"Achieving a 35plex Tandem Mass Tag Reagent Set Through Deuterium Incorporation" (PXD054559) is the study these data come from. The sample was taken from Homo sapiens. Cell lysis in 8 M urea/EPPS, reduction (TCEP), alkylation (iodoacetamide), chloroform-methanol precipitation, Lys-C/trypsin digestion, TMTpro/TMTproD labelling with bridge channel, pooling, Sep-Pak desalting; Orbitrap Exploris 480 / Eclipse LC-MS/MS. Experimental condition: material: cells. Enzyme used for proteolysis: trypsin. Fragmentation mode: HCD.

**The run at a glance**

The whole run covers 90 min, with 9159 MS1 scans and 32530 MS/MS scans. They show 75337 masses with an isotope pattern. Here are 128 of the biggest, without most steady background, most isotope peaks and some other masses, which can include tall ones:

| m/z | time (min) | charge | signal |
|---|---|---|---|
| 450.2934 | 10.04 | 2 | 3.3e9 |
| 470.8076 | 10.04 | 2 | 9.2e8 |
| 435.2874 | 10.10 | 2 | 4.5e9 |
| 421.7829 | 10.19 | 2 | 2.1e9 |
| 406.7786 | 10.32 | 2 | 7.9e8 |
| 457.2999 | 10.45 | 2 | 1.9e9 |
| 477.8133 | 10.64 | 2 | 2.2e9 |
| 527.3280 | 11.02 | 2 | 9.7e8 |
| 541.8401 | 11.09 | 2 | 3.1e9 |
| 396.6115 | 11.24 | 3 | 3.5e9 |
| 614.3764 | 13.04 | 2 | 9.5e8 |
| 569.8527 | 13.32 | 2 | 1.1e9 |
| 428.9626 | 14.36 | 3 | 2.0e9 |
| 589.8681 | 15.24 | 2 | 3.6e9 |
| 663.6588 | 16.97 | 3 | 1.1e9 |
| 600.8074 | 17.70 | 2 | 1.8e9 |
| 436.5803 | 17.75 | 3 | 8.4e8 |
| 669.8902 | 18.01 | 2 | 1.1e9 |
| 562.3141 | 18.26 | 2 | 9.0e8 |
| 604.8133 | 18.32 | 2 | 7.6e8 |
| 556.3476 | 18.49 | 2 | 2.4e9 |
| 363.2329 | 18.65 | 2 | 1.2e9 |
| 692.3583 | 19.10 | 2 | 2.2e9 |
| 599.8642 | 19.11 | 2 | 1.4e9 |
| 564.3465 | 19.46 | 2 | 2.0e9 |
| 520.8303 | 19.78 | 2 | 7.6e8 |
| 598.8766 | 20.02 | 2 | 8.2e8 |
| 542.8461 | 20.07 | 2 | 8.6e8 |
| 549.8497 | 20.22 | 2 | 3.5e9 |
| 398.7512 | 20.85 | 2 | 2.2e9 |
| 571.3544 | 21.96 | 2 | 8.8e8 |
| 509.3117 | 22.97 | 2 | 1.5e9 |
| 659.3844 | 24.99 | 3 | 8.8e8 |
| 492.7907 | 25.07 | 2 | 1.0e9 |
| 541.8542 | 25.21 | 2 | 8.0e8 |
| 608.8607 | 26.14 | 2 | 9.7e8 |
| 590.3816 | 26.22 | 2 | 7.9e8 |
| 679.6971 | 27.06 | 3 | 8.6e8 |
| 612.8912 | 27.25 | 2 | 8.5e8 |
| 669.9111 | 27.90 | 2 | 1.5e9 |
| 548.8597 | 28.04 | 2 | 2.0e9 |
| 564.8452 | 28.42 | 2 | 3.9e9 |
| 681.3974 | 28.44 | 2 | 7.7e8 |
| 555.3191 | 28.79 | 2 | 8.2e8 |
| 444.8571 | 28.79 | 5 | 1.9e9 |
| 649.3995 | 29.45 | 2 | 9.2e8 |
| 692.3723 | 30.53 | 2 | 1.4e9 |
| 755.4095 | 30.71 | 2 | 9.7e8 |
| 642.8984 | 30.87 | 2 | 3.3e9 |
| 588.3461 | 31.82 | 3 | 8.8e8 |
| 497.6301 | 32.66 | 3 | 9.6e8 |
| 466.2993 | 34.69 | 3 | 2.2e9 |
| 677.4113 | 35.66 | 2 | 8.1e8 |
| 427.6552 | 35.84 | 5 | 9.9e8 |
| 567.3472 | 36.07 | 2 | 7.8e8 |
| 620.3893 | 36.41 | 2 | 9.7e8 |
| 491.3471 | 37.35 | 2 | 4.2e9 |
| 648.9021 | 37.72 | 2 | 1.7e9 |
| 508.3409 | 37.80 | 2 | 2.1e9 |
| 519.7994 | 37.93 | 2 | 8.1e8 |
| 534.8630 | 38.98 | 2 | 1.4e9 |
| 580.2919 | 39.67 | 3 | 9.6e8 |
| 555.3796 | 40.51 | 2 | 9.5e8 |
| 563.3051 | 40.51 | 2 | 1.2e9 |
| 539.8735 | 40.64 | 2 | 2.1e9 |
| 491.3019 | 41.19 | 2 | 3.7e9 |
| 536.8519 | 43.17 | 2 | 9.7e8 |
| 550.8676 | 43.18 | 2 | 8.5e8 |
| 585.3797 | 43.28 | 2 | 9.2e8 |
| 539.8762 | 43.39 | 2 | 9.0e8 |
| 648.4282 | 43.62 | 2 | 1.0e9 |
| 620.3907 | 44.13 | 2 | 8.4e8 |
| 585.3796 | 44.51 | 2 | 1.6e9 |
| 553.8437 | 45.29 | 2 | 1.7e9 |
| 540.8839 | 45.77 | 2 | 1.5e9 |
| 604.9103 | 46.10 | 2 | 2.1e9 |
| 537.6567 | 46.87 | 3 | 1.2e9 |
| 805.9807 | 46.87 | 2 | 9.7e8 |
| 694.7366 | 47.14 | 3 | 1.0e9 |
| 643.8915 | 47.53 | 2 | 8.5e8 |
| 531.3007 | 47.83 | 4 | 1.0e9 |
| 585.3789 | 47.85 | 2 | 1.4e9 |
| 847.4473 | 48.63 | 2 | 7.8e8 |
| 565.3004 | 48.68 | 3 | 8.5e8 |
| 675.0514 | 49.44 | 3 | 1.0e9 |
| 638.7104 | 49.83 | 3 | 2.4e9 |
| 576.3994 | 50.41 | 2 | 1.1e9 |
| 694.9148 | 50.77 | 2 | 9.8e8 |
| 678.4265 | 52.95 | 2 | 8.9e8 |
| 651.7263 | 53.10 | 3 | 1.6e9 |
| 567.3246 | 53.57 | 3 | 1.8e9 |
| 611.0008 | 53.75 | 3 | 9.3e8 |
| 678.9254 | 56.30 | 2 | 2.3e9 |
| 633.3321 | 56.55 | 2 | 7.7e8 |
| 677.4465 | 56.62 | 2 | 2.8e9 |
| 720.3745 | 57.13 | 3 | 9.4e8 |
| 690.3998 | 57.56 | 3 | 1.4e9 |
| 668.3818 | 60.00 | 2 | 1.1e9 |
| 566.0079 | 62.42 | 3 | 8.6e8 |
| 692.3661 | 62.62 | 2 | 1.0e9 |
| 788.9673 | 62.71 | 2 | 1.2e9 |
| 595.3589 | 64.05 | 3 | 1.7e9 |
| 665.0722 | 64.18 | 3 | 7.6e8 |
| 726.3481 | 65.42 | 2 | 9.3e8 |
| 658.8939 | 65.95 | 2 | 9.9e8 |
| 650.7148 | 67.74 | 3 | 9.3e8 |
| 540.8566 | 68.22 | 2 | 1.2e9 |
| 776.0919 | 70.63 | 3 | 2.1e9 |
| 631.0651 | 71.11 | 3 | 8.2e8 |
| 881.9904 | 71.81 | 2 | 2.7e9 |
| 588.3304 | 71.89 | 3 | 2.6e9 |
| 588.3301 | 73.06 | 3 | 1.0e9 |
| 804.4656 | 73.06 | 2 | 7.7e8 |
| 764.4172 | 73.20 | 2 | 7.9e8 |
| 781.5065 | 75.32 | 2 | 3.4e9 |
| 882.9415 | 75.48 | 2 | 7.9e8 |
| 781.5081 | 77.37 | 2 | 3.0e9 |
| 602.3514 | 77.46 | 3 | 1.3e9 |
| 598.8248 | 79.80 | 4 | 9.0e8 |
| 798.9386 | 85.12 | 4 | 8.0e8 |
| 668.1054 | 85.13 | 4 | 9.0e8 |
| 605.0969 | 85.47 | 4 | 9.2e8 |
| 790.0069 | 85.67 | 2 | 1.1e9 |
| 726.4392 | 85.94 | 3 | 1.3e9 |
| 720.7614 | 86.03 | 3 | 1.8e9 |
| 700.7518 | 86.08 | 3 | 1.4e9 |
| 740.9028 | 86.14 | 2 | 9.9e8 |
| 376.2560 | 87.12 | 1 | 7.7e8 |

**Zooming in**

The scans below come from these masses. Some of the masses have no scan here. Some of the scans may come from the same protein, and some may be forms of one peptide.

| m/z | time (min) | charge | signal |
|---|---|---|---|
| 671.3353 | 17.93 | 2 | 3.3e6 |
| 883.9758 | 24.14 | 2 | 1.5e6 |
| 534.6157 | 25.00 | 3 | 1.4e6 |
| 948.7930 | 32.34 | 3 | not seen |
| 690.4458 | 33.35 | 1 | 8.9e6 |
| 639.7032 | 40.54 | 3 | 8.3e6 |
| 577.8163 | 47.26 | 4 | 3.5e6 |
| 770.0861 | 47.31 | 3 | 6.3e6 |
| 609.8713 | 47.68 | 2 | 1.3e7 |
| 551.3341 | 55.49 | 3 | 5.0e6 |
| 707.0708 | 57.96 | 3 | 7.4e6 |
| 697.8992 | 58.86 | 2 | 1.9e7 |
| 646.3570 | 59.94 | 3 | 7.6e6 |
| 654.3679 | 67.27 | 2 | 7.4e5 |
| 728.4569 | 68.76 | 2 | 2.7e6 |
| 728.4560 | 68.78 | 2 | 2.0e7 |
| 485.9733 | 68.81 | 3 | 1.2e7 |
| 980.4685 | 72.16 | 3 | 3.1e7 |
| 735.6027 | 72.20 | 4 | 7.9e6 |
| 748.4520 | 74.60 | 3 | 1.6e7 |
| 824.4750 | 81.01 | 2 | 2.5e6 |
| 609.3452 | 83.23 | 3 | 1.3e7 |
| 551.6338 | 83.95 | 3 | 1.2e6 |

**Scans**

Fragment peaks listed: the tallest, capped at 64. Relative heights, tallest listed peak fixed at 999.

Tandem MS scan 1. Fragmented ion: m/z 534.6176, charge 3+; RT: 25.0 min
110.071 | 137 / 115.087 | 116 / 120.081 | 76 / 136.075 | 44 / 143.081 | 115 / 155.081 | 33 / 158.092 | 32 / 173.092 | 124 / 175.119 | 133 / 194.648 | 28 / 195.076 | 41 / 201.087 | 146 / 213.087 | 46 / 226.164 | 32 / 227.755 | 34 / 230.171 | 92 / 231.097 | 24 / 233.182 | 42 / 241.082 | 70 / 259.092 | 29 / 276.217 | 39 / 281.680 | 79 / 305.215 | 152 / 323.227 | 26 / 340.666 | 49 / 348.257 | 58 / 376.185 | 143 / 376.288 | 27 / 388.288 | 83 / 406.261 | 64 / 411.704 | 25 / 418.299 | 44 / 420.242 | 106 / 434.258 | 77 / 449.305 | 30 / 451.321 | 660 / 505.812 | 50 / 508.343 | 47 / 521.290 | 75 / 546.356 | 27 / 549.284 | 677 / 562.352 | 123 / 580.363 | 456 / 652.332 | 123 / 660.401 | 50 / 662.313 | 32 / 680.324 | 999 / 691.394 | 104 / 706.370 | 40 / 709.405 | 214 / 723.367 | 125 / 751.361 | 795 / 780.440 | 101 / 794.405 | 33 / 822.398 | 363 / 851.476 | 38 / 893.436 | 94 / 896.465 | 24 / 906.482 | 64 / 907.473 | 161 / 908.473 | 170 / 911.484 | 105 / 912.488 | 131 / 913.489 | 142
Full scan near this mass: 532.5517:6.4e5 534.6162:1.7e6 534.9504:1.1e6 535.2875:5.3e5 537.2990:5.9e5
Putative IDs: {"(+304.21)-DEMAAAEEK(+304.21)": "99%"}
Protein: E3 ubiquitin-protein ligase RNF213 (RNF213, Q63HN8)
Ions assigned: 451.321: y1+, 226.164: y1++, 580.363: y2+, 709.405: y3+, 780.440: y4+, 851.476: y5+, 420.242: b1+, 549.284: b2+, 680.324: b3+, 751.361: b4+, 822.398: b5+, 893.436: b6+, 562.352: y2-H2O+, 281.680: y2-H2O++, 691.394: y3-H2O+, 662.313: b3-H2O+, 521.290: a2+, 652.332: a3+, 723.367: a4+, 794.405: a5+, 115.087: AA-CO internal, 143.081: AA internal, 173.092: AE-CO internal, 201.087: AE internal, 231.097: EE-CO internal, 241.082: EE-H2O internal, 259.092: EE internal, 305.215: intact tag

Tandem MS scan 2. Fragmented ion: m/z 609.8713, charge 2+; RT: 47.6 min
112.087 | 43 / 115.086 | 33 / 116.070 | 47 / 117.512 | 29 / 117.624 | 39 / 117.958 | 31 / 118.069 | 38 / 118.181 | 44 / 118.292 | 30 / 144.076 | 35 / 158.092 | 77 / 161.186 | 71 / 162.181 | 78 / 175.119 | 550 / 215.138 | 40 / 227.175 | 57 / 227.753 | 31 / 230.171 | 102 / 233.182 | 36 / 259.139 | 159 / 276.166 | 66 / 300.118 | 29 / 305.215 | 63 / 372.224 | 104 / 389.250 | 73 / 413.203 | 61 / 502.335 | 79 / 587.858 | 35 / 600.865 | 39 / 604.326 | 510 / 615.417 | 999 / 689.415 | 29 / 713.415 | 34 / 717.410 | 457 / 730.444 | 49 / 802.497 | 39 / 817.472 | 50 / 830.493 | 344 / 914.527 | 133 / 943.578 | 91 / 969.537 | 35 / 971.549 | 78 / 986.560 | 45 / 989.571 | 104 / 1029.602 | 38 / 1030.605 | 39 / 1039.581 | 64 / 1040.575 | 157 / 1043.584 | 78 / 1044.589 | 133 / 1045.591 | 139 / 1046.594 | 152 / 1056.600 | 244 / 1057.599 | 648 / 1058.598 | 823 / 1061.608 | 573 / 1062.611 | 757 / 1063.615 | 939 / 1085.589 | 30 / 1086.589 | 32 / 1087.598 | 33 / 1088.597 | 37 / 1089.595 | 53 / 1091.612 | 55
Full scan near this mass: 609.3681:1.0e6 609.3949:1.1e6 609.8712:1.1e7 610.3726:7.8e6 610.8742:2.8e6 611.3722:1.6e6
Putative IDs: {"(+304.21)-PSDLILTR": "99%"}
Protein: DNA-directed RNA polymerase III subunit RPC1 (POLR3A, O14802) (or a close relative)
Ions assigned: 175.119: y1+, 276.166: y2+, 389.250: y3+, 502.335: y4+, 615.417: y5+, 730.444: y6+, 817.472: y7+, 604.326: b3+, 717.410: b4+, 830.493: b5+, 943.578: b6+, 158.092: y1-NH3+, 259.139: y2-NH3+, 372.224: y3-NH3+, 713.415: y6-NH3+, 689.415: a4+, 802.497: a5+, 600.865: p-H2O++, 112.087: immonium R-NH3, 305.215: intact tag

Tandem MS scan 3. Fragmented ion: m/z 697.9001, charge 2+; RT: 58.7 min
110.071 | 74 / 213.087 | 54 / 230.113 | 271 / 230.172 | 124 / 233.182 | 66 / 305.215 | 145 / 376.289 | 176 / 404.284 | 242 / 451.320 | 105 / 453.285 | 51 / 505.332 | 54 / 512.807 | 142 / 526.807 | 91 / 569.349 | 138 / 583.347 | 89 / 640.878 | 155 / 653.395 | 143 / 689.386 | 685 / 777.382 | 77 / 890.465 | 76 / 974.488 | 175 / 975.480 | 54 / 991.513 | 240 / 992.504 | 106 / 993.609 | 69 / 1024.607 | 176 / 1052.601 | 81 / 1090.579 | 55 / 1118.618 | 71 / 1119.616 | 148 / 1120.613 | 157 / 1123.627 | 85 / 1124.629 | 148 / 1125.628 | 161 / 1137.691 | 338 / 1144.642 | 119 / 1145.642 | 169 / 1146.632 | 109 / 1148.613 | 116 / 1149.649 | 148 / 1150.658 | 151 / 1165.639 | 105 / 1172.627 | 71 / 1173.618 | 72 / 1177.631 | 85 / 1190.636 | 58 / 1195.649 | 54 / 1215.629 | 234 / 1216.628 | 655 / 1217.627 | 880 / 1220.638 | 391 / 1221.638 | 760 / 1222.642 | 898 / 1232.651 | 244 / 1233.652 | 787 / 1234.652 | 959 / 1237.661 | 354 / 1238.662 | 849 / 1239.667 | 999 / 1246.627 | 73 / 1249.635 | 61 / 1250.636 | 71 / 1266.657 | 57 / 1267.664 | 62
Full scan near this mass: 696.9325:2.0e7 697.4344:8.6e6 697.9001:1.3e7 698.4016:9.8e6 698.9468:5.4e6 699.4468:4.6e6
Putative IDs: no reliable match

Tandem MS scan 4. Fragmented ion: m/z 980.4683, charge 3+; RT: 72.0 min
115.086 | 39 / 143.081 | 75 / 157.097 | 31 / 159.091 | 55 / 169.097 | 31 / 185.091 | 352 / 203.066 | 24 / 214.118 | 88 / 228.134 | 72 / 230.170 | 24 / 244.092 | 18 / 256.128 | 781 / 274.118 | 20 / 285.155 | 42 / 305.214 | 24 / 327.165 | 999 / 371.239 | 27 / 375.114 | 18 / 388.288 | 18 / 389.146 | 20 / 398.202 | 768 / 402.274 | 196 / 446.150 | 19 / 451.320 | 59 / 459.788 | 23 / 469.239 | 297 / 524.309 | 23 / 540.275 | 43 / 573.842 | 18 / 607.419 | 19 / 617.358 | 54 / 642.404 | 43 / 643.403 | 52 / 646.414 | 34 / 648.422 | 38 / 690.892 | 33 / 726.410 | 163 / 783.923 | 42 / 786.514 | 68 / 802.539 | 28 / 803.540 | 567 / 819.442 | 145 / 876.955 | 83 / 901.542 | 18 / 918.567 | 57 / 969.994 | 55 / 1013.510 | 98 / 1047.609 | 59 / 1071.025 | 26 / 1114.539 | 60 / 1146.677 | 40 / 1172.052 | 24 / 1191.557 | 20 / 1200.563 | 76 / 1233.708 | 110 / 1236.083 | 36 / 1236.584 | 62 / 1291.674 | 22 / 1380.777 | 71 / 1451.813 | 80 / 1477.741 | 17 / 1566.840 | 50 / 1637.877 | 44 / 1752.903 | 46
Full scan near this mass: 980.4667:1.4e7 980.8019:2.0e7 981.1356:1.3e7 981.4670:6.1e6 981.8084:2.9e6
Putative IDs: {"(+42.01)-AAAAAAAGDSDSWDADAFSVEDPVRK(+304.21)": "99%"}
Protein: Eukaryotic translation initiation factor 3 subunit J (EIF3J, O75822)
Ions assigned: 451.320: y1+, 607.419: y2+, 803.540: y4+, 402.274: y4++, 918.567: y5+, 459.788: y5++, 1047.609: y6+, 524.309: y6++, 1146.677: y7+, 573.842: y7++, 1233.708: y8+, 617.358: y8++, 1380.777: y9+, 690.892: y9++, 1451.813: y10+, 726.410: y10++, 1566.840: y11+, 783.923: y11++, 1637.877: y12+, 819.442: y12++, 1752.903: y13+, 876.955: y13++, 969.994: y14++, 1013.510: y15++, 1071.025: y16++, 1114.539: y17++, 1172.052: y18++, 1200.563: y19++, 1236.083: y20++, 185.091: b2+, 256.128: b3+, 327.165: b4+, 398.202: b5+, 469.239: b6+, 540.275: b7+, 786.514: y4-NH3+, 901.542: y5-NH3+, 1191.557: y19-H2O++, 157.097: a2+, 228.134: a3+, 115.086: AA-CO internal, 143.081: AA internal, 203.066: DS internal, 214.118: AAA internal, 244.092: AGD internal, 274.118: SW internal, 285.155: AAAA internal, 375.114: GDSD internal, 389.146: DSW internal, 159.091: immonium W, 305.214: intact tag, 1236.584: y20++ M+1

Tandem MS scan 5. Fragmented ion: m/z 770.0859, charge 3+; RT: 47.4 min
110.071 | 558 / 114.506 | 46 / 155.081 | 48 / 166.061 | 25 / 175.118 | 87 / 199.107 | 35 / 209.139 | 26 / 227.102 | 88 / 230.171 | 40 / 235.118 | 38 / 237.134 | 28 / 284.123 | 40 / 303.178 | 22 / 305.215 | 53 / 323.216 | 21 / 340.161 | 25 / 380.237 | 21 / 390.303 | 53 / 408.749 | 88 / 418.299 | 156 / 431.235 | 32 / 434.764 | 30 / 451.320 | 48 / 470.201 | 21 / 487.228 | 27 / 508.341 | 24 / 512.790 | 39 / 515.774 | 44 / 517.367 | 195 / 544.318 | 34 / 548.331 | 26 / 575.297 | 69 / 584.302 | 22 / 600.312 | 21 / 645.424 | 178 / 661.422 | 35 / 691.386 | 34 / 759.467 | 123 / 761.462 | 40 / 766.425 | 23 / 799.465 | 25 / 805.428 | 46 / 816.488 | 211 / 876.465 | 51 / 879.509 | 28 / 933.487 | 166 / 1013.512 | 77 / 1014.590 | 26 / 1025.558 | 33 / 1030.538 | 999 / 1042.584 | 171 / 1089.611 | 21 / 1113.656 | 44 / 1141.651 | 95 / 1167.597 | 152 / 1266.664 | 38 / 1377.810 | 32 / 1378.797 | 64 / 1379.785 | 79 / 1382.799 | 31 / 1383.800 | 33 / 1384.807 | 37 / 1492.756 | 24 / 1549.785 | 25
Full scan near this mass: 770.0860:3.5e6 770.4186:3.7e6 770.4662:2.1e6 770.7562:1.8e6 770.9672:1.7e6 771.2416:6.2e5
Putative IDs: {"(+304.21)-LVQNGPEVHPGANFIQQR": "99%"}
Protein: DNA-directed RNA polymerase III subunit RPC1 (POLR3A, O14802)
Ions assigned: 175.118: y1+, 303.178: y2+, 431.235: y3+, 544.318: y4+, 691.386: y5+, 805.428: y6+, 876.465: y7+, 933.487: y8+, 1030.538: y9+, 515.774: y9++, 1167.597: y10+, 584.302: y10++, 1266.664: y11+, 1492.756: y13+, 1549.785: y14+, 418.299: b1+, 517.367: b2+, 645.424: b3+, 759.467: b4+, 816.488: b5+, 1042.584: b7+, 1141.651: b8+, 1013.512: y9-NH3+, 799.465: b5-NH3+, 1025.558: b7-NH3+, 390.303: a1+, 1014.590: a7+, 1113.656: a8+, 155.081: GP internal, 199.107: PE-CO internal, 209.139: VH-CO internal, 227.102: PE internal, 235.118: HP internal, 237.134: VH internal, 284.123: GPE internal, 340.161: PGAN internal, 487.228: PGANF internal, 600.312: PGANFI internal, 110.071: immonium H, 305.215: intact tag

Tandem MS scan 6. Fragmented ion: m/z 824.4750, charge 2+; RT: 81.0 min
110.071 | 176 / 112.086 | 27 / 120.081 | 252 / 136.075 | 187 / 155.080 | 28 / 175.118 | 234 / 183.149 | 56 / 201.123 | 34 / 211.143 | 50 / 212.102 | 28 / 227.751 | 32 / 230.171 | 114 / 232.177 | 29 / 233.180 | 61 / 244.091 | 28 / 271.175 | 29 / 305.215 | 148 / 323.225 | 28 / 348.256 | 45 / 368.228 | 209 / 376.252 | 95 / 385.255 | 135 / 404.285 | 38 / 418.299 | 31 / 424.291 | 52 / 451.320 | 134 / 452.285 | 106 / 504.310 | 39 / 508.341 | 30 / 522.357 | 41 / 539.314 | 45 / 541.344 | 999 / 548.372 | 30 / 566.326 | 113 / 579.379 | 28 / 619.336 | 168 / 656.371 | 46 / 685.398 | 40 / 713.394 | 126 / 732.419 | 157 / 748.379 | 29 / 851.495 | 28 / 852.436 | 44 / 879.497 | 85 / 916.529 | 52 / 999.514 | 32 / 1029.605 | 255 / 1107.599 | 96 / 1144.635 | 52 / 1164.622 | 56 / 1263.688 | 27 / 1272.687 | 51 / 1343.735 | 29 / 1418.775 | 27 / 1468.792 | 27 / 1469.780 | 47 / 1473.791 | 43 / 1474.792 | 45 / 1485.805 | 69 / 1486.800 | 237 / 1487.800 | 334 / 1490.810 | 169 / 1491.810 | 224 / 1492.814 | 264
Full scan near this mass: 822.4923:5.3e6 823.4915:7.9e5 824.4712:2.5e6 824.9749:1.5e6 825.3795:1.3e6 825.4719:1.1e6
Putative IDs: {"(+304.21)-AQDLFLDGVPLR": "99%"}
Protein: E3 ubiquitin-protein ligase RNF213 (RNF213, Q63HN8)
Ions assigned: 175.118: y1+, 385.255: y3+, 541.344: y5+, 656.371: y6+, 916.529: y8+, 1029.605: y9+, 1144.635: y10+, 1272.687: y11+, 376.252: b1+, 504.310: b2+, 619.336: b3+, 732.419: b4+, 1107.599: b7+, 1164.622: b8+, 1263.688: b9+, 271.175: y2-NH3+, 368.228: y3-NH3+, 348.256: a1+, 183.149: PL-CO internal, 211.143: PL internal, 244.091: QD internal, 112.086: immonium R-NH3, 120.081: immonium F, 305.215: intact tag

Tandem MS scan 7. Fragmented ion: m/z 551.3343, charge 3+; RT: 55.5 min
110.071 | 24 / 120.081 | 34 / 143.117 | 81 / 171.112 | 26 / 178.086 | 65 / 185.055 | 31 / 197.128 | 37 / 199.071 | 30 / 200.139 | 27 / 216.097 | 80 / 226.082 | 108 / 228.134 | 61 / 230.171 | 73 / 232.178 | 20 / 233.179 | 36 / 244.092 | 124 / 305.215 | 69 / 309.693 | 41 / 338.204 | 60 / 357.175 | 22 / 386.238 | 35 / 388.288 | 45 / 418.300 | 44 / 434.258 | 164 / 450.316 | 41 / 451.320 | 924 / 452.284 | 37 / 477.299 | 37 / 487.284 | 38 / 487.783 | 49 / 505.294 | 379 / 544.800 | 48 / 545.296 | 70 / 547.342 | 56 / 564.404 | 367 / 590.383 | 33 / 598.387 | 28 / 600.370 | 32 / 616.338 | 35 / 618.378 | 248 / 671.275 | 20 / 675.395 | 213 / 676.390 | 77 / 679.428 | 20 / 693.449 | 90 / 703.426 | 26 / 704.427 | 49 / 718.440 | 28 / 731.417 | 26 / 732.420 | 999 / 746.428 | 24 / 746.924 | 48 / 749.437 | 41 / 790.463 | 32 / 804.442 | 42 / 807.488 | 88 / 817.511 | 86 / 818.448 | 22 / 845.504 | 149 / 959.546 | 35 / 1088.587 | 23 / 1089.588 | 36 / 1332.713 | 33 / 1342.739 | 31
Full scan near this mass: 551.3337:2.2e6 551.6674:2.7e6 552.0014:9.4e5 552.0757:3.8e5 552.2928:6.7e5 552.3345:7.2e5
Putative IDs: {"(+304.21)-EALGGINELK(+304.21)": "99%"}
Protein: E3 ubiquitin-protein ligase RNF213 (RNF213, Q63HN8)
Ions assigned: 451.320: y1+, 564.404: y2+, 693.449: y3+, 807.488: y4+, 434.258: b1+, 505.294: b2+, 618.378: b3+, 675.395: b4+, 732.420: b5+, 845.504: b6+, 959.546: b7+, 1088.587: b8+, 790.463: y4-NH3+, 487.284: b2-H2O+, 600.370: b3-H2O+, 477.299: a2+, 590.383: a3+, 704.427: a5+, 817.511: a6+, 143.117: LG-CO internal, 171.112: LG internal, 200.139: IN-CO internal, 216.097: NE-CO internal, 226.082: NE-H2O internal, 228.134: IN internal, 244.092: NE internal, 357.175: INE internal, 305.215: intact tag

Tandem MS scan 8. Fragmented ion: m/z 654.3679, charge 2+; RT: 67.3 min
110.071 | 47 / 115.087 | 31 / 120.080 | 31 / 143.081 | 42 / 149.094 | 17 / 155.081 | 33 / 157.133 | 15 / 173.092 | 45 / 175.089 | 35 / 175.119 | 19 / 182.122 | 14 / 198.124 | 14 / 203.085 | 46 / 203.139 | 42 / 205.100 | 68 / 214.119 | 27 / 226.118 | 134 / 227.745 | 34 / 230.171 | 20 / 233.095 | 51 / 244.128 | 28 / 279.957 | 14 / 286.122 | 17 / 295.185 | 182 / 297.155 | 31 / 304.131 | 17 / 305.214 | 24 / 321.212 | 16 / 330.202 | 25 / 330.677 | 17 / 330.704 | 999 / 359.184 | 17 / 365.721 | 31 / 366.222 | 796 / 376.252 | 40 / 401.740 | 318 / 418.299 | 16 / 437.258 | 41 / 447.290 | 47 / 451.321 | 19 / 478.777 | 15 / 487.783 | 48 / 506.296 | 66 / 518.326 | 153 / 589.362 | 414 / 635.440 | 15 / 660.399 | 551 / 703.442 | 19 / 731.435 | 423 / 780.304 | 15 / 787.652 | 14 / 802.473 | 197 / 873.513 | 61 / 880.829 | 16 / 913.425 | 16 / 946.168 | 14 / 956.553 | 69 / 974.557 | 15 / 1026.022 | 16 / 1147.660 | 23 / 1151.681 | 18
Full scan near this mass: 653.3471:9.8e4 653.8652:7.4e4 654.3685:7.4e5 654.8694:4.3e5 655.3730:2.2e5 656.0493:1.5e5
Putative IDs: {"(+304.21)-AAAAAAAATMAL": "99%"}
Protein: Inner centromere protein (INCENP, Q9NQS7)
Ions assigned: 203.139: y2+, 376.252: b1+, 447.290: b2+, 518.326: b3+, 589.362: b4+, 660.399: b5+, 731.435: b6+, 802.473: b7+, 873.513: b8+, 974.557: b9+, 956.553: b9-H2O+, 703.442: a6+, 214.119: AAA internal, 226.118: AAT-H2O internal, 244.128: AAT internal, 286.122: ATM-H2O internal, 304.131: ATM internal, 305.214: intact tag

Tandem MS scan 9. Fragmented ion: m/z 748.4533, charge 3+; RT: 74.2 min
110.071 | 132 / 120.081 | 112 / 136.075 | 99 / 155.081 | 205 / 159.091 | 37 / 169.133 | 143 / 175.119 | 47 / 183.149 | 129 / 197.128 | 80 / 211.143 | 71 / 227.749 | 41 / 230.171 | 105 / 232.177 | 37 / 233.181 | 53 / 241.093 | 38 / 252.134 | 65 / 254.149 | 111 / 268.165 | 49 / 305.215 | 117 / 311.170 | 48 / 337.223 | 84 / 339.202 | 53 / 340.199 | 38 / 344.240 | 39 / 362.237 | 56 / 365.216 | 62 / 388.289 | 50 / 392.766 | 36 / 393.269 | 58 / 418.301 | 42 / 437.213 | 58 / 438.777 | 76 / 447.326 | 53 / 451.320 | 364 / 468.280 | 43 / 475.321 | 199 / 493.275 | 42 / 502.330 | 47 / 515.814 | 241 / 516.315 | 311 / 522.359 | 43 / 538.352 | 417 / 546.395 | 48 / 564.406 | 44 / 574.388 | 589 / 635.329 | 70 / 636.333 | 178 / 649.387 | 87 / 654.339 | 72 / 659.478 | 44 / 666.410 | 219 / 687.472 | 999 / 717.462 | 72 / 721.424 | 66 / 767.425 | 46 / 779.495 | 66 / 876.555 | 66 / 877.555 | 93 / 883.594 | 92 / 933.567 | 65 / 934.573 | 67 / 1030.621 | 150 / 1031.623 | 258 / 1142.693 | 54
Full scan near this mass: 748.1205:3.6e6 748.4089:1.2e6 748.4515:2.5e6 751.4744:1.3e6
Putative IDs: no confident match
Some peaks fit a peptide that may have been co-isolated: (+304.21)-GLVLPVGGGSAPGPLQSK(+304.21) [z=3] - 451.320: y1+, 475.321: b2+, 538.352: y2+, 574.388: b3+, 666.410: y3+, 687.472: b4+, 779.495: y4+, 883.594: b6+, 933.567: y6+, 1030.621: y7+

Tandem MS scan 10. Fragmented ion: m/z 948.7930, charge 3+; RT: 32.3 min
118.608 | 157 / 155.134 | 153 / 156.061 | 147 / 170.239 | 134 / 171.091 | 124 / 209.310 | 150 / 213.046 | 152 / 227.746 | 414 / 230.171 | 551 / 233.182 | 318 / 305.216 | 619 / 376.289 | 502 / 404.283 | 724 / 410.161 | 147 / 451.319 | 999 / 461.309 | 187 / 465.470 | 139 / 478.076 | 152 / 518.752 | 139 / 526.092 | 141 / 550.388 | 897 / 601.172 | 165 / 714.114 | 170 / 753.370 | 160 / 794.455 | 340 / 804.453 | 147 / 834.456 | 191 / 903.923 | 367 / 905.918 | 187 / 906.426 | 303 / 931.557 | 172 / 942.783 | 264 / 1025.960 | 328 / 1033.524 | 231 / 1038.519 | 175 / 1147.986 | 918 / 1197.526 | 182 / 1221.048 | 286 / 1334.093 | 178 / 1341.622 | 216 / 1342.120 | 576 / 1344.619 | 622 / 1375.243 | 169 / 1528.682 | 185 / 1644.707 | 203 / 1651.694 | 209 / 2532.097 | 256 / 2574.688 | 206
Putative IDs: no reliable match

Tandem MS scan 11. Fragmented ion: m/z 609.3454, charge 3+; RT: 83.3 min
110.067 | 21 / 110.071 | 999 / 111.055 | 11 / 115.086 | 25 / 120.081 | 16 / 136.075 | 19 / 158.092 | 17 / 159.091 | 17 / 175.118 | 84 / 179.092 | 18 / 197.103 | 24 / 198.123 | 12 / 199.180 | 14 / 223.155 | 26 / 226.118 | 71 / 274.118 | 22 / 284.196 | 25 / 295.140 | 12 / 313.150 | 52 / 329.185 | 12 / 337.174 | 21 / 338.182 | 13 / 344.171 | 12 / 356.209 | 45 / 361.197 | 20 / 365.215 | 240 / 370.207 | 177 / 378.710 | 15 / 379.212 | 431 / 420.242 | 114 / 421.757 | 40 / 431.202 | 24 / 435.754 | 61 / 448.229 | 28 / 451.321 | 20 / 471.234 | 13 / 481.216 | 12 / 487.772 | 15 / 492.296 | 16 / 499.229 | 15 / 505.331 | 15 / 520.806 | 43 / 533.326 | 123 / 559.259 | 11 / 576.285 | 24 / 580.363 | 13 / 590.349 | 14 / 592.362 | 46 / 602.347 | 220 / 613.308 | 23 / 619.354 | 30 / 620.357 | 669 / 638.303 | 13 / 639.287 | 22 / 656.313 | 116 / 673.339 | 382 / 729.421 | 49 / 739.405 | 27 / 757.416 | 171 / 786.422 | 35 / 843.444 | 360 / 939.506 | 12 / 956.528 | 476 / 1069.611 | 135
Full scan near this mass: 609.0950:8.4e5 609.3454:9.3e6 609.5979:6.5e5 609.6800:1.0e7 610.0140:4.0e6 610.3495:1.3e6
Putative IDs: {"(+304.21)-DLSHILGIPQSWR": "99%"}
Protein: E3 ubiquitin-protein ligase RNF213 (RNF213, Q63HN8)
Ions assigned: 175.118: y1+, 361.197: y2+, 448.229: y3+, 576.285: y4+, 673.339: y5+, 337.174: y5++, 786.422: y6+, 843.444: y7+, 956.528: y8+, 1069.611: y9+, 420.242: b1+, 533.326: b2+, 620.357: b3+, 757.416: b4+, 379.212: b4++, 435.754: b5++, 492.296: b6++, 520.806: b7++, 158.092: y1-NH3+, 344.171: y2-NH3+, 431.202: y3-NH3+, 559.259: y4-NH3+, 656.313: y5-NH3+, 939.506: y8-NH3+, 602.347: b3-H2O+, 739.405: b4-H2O+, 370.207: b4-H2O++, 505.331: a2+, 592.362: a3+, 729.421: a4+, 198.123: PQ-CO internal, 226.118: PQ internal, 274.118: SW internal, 284.196: ILG internal, 295.140: PQS-H2O internal, 313.150: PQS internal, 338.182: LSH internal, 499.229: PQSW internal, 110.071: immonium H, 159.091: immonium W

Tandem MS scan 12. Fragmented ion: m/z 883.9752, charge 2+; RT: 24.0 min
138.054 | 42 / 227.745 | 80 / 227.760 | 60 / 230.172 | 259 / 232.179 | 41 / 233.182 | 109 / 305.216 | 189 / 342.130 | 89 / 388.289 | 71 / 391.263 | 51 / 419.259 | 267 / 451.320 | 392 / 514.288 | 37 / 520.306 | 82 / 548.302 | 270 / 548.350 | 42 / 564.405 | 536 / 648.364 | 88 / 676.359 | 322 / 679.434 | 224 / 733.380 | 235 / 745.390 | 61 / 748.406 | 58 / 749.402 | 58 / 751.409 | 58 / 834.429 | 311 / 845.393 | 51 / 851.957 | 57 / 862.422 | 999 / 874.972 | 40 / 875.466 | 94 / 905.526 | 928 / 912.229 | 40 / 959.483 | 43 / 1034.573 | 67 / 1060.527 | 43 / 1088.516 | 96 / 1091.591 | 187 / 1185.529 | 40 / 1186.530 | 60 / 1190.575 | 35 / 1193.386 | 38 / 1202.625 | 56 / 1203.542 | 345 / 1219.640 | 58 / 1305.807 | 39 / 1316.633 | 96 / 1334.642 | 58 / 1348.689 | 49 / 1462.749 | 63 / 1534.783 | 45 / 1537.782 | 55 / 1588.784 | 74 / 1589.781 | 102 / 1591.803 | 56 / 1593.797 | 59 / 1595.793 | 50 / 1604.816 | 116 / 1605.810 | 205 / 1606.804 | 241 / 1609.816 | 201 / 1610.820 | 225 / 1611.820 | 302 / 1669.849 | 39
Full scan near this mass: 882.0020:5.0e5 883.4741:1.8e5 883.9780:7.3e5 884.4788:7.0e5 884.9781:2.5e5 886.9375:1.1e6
Putative IDs: {"(+304.21)-NEQGEPEDLK(+304.21)": "99%"}
Protein: E3 ubiquitin-protein ligase RNF213 (RNF213, Q63HN8)
Ions assigned: 451.320: y1+, 564.405: y2+, 679.434: y3+, 905.526: y5+, 1034.573: y6+, 1091.591: y7+, 1219.640: y8+, 1348.689: y9+, 419.259: b1+, 548.302: b2+, 676.359: b3+, 733.380: b4+, 862.422: b5+, 959.483: b6+, 1088.516: b7+, 1203.542: b8+, 1316.633: b9+, 1202.625: y8-NH3+, 845.393: b5-NH3+, 1185.529: b8-H2O+, 1186.530: b8-NH3+, 391.263: a1+, 520.306: a2+, 648.364: a3+, 834.429: a5+, 1060.527: a7+, 874.972: p-H2O++, 875.466: p-NH3++, 342.130: PED internal, 305.216: intact tag

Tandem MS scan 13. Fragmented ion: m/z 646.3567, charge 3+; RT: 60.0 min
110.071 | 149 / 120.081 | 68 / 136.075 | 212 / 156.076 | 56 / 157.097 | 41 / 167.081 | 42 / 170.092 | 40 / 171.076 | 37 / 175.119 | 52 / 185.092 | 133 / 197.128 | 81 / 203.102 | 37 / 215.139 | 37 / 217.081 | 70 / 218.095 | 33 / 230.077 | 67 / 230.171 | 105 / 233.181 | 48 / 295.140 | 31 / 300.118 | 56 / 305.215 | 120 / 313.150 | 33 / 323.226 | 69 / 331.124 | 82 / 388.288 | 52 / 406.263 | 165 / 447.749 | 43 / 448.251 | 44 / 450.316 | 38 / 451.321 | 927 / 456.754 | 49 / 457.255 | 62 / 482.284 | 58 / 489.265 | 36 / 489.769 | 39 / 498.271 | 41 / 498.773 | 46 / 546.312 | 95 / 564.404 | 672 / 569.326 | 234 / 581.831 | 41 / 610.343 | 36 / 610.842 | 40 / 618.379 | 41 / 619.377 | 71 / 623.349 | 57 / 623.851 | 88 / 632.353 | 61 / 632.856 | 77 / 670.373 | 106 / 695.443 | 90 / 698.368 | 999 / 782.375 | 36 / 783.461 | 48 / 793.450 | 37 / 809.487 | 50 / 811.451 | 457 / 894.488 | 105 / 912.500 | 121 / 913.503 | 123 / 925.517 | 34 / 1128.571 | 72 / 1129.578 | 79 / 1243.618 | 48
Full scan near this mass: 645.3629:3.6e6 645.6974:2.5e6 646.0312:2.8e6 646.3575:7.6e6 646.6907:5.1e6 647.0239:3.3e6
Putative IDs: {"(+304.21)-TYELTTDNMLK(+304.21)": "99%"}
Protein: E3 ubiquitin-protein ligase RNF213 (RNF213, Q63HN8)
Ions assigned: 451.321: y1+, 564.404: y2+, 695.443: y3+, 809.487: y4+, 406.263: b1+, 569.326: b2+, 698.368: b3+, 811.451: b4+, 912.500: b5+, 1128.571: b7+, 894.488: b5-H2O+, 670.373: a3+, 783.461: a4+, 185.092: TT-H2O internal, 197.128: LT-H2O internal, 203.102: TT internal, 215.139: LT internal, 217.081: TD internal, 230.077: DN internal, 331.124: TDN internal, 136.075: immonium Y, 305.215: intact tag, 913.503: b5+ M+1, 1129.578: b7+ M+1

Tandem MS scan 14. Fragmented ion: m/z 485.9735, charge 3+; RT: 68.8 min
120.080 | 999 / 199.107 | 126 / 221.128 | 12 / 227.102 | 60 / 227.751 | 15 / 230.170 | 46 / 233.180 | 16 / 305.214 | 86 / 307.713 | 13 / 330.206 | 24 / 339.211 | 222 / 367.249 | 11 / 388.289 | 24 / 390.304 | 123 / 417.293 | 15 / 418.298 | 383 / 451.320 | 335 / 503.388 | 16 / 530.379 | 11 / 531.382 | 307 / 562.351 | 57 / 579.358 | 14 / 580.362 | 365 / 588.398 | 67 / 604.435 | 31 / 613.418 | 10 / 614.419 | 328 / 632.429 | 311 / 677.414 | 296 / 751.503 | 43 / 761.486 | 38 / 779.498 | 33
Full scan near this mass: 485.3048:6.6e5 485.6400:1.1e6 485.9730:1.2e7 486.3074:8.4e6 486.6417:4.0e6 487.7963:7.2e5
Putative IDs: {"(+304.21)-ILTFPEK(+304.21)": "99%"}
Protein: DNA-directed RNA polymerase III subunit RPC1 (POLR3A, O14802)
Ions assigned: 451.320: y1+, 580.362: y2+, 677.414: y3+, 339.211: y3++, 418.298: b1+, 531.382: b2+, 632.429: b3+, 779.498: b4+, 562.351: y2-H2O+, 330.206: y3-H2O++, 614.419: b3-H2O+, 761.486: b4-H2O+, 390.304: a1+, 503.388: a2+, 604.435: a3+, 751.503: a4+, 199.107: PE-CO internal, 227.102: PE internal, 120.080: immonium F, 305.214: intact tag

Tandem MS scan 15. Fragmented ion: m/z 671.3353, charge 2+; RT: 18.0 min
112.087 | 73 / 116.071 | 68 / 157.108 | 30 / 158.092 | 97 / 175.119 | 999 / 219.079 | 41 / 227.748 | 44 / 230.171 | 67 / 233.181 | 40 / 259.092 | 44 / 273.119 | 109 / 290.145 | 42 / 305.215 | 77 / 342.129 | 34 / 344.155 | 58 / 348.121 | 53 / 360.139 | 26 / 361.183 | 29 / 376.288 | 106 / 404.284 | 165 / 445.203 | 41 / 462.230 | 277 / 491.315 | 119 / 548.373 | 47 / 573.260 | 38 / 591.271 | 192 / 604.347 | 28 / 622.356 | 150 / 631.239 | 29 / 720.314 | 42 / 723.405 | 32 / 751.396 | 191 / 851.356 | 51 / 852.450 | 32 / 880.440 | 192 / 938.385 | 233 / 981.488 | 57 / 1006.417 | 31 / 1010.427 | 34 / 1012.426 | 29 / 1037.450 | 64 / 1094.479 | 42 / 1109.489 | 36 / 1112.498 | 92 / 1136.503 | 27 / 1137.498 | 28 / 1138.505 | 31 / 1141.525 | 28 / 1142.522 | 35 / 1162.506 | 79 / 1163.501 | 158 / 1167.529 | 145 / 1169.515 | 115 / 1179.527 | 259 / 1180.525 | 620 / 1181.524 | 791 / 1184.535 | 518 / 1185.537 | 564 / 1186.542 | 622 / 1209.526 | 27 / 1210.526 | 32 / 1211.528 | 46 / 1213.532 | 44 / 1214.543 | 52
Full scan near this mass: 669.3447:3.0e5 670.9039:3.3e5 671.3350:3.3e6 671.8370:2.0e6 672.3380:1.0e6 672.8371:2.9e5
Putative IDs: {"(+304.21)-VSMEETADR": "99%"}
Protein: E3 ubiquitin-protein ligase RNF213 (RNF213, Q63HN8)
Ions assigned: 175.119: y1+, 290.145: y2+, 361.183: y3+, 462.230: y4+, 591.271: y5+, 720.314: y6+, 851.356: y7+, 938.385: y8+, 404.284: b1+, 491.315: b2+, 622.356: b3+, 751.396: b4+, 880.440: b5+, 981.488: b6+, 157.108: y1-H2O+, 158.092: y1-NH3+, 273.119: y2-NH3+, 344.155: y3-NH3+, 445.203: y4-NH3+, 573.260: y5-H2O+, 604.347: b3-H2O+, 376.288: a1+, 723.405: a4+, 852.450: a5+, 342.129: EET-H2O internal, 348.121: SME internal, 360.139: EET internal, 112.087: immonium R-NH3, 305.215: intact tag

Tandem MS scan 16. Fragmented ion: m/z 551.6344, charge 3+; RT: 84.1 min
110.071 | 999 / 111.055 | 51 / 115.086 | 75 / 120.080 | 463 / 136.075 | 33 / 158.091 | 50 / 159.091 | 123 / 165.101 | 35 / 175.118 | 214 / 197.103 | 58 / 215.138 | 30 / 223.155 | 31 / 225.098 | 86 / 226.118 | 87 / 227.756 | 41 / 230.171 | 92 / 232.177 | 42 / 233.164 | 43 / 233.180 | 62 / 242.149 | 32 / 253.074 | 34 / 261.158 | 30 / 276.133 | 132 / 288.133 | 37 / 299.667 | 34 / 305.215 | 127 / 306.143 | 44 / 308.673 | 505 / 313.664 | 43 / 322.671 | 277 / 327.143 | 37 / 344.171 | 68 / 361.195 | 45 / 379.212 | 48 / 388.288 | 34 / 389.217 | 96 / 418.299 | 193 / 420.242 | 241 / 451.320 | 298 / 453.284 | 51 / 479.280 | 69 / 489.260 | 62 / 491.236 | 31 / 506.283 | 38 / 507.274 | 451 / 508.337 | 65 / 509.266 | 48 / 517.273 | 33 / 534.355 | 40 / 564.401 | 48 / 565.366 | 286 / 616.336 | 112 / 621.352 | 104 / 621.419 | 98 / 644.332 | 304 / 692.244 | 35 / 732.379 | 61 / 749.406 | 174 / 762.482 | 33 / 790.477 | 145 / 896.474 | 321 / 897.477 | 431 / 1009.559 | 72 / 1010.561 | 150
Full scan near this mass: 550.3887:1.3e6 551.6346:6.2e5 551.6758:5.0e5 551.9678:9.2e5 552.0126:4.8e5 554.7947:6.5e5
Putative IDs: {"(+304.21)-DSHIFQLFWR": "99%"}
Protein: E3 ubiquitin-protein ligase RNF213 (RNF213, Q63HN8)
Ions assigned: 175.118: y1+, 361.195: y2+, 621.352: y4+, 749.406: y5+, 896.474: y6+, 1009.559: y7+, 420.242: b1+, 507.274: b2+, 644.332: b3+, 322.671: b3++, 379.212: b4++, 158.091: y1-NH3+, 344.171: y2-NH3+, 491.236: y3-NH3+, 732.379: y5-NH3+, 489.260: b2-H2O+, 313.664: b3-H2O++, 479.280: a2+, 616.336: a3+, 197.103: SH-CO internal, 225.098: SH internal, 233.164: IF-CO internal, 242.149: QL internal, 261.158: IF internal, 276.133: FQ internal, 389.217: IFQ internal, 110.071: immonium H, 120.080: immonium F, 159.091: immonium W, 305.215: intact tag

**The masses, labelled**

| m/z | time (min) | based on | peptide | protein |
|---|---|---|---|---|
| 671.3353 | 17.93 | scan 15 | (+304.21)-VSMEETADR | RNF213 |
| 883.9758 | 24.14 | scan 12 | (+304.21)-NEQGEPEDLK(+304.21) | RNF213 |
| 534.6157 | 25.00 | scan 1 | (+304.21)-DEMAAAEEK(+304.21) | RNF213 |
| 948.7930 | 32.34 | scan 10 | unknown | - |
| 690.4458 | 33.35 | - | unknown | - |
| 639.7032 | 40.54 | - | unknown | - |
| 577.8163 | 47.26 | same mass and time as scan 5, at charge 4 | (+304.21)-LVQNGPEVHPGANFIQQR | POLR3A |
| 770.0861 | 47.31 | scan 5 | (+304.21)-LVQNGPEVHPGANFIQQR | POLR3A |
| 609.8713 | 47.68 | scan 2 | (+304.21)-PSDLILTR | POLR3A (or a close relative) |
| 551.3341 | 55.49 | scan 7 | (+304.21)-EALGGINELK(+304.21) | RNF213 |
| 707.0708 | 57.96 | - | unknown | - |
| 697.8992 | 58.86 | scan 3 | unknown | - |
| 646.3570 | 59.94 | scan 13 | (+304.21)-TYELTTDNMLK(+304.21) | RNF213 |
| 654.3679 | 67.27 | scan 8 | (+304.21)-AAAAAAAATMAL | INCENP |
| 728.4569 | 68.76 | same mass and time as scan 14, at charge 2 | (+304.21)-ILTFPEK(+304.21) | POLR3A |
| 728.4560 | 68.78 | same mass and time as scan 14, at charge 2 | (+304.21)-ILTFPEK(+304.21) | POLR3A |
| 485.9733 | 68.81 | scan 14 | (+304.21)-ILTFPEK(+304.21) | POLR3A |
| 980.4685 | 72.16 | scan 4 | (+42.01)-AAAAAAAGDSDSWDADAFSVEDPVRK(+304.21) | EIF3J |
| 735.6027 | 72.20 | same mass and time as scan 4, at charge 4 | (+42.01)-AAAAAAAGDSDSWDADAFSVEDPVRK(+304.21) | EIF3J |
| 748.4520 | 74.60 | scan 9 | unknown | - |
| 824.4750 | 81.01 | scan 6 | (+304.21)-AQDLFLDGVPLR | RNF213 |
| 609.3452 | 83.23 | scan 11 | (+304.21)-DLSHILGIPQSWR | RNF213 |
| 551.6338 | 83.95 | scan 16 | (+304.21)-DSHIFQLFWR | RNF213 |

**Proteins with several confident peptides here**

- Scans 1, 6, 7, 11, 12, 13, 15 and 16: 8 peptides of E3 ubiquitin-protein ligase RNF213 (RNF213, Q63HN8). These scans cover residues 319-327, 331-340, 661-673, 1229-1238, 1433-1442, 2392-2402, 2547-2555 and 2728-2739 of its 5207 residues.
- Scans 2, 5 and 14: 3 peptides of DNA-directed RNA polymerase III subunit RPC1 (POLR3A, O14802). These scans cover residues 247-254, 389-395 and 407-424 of its 1390 residues. 1 of the peptides could also come from a close relative.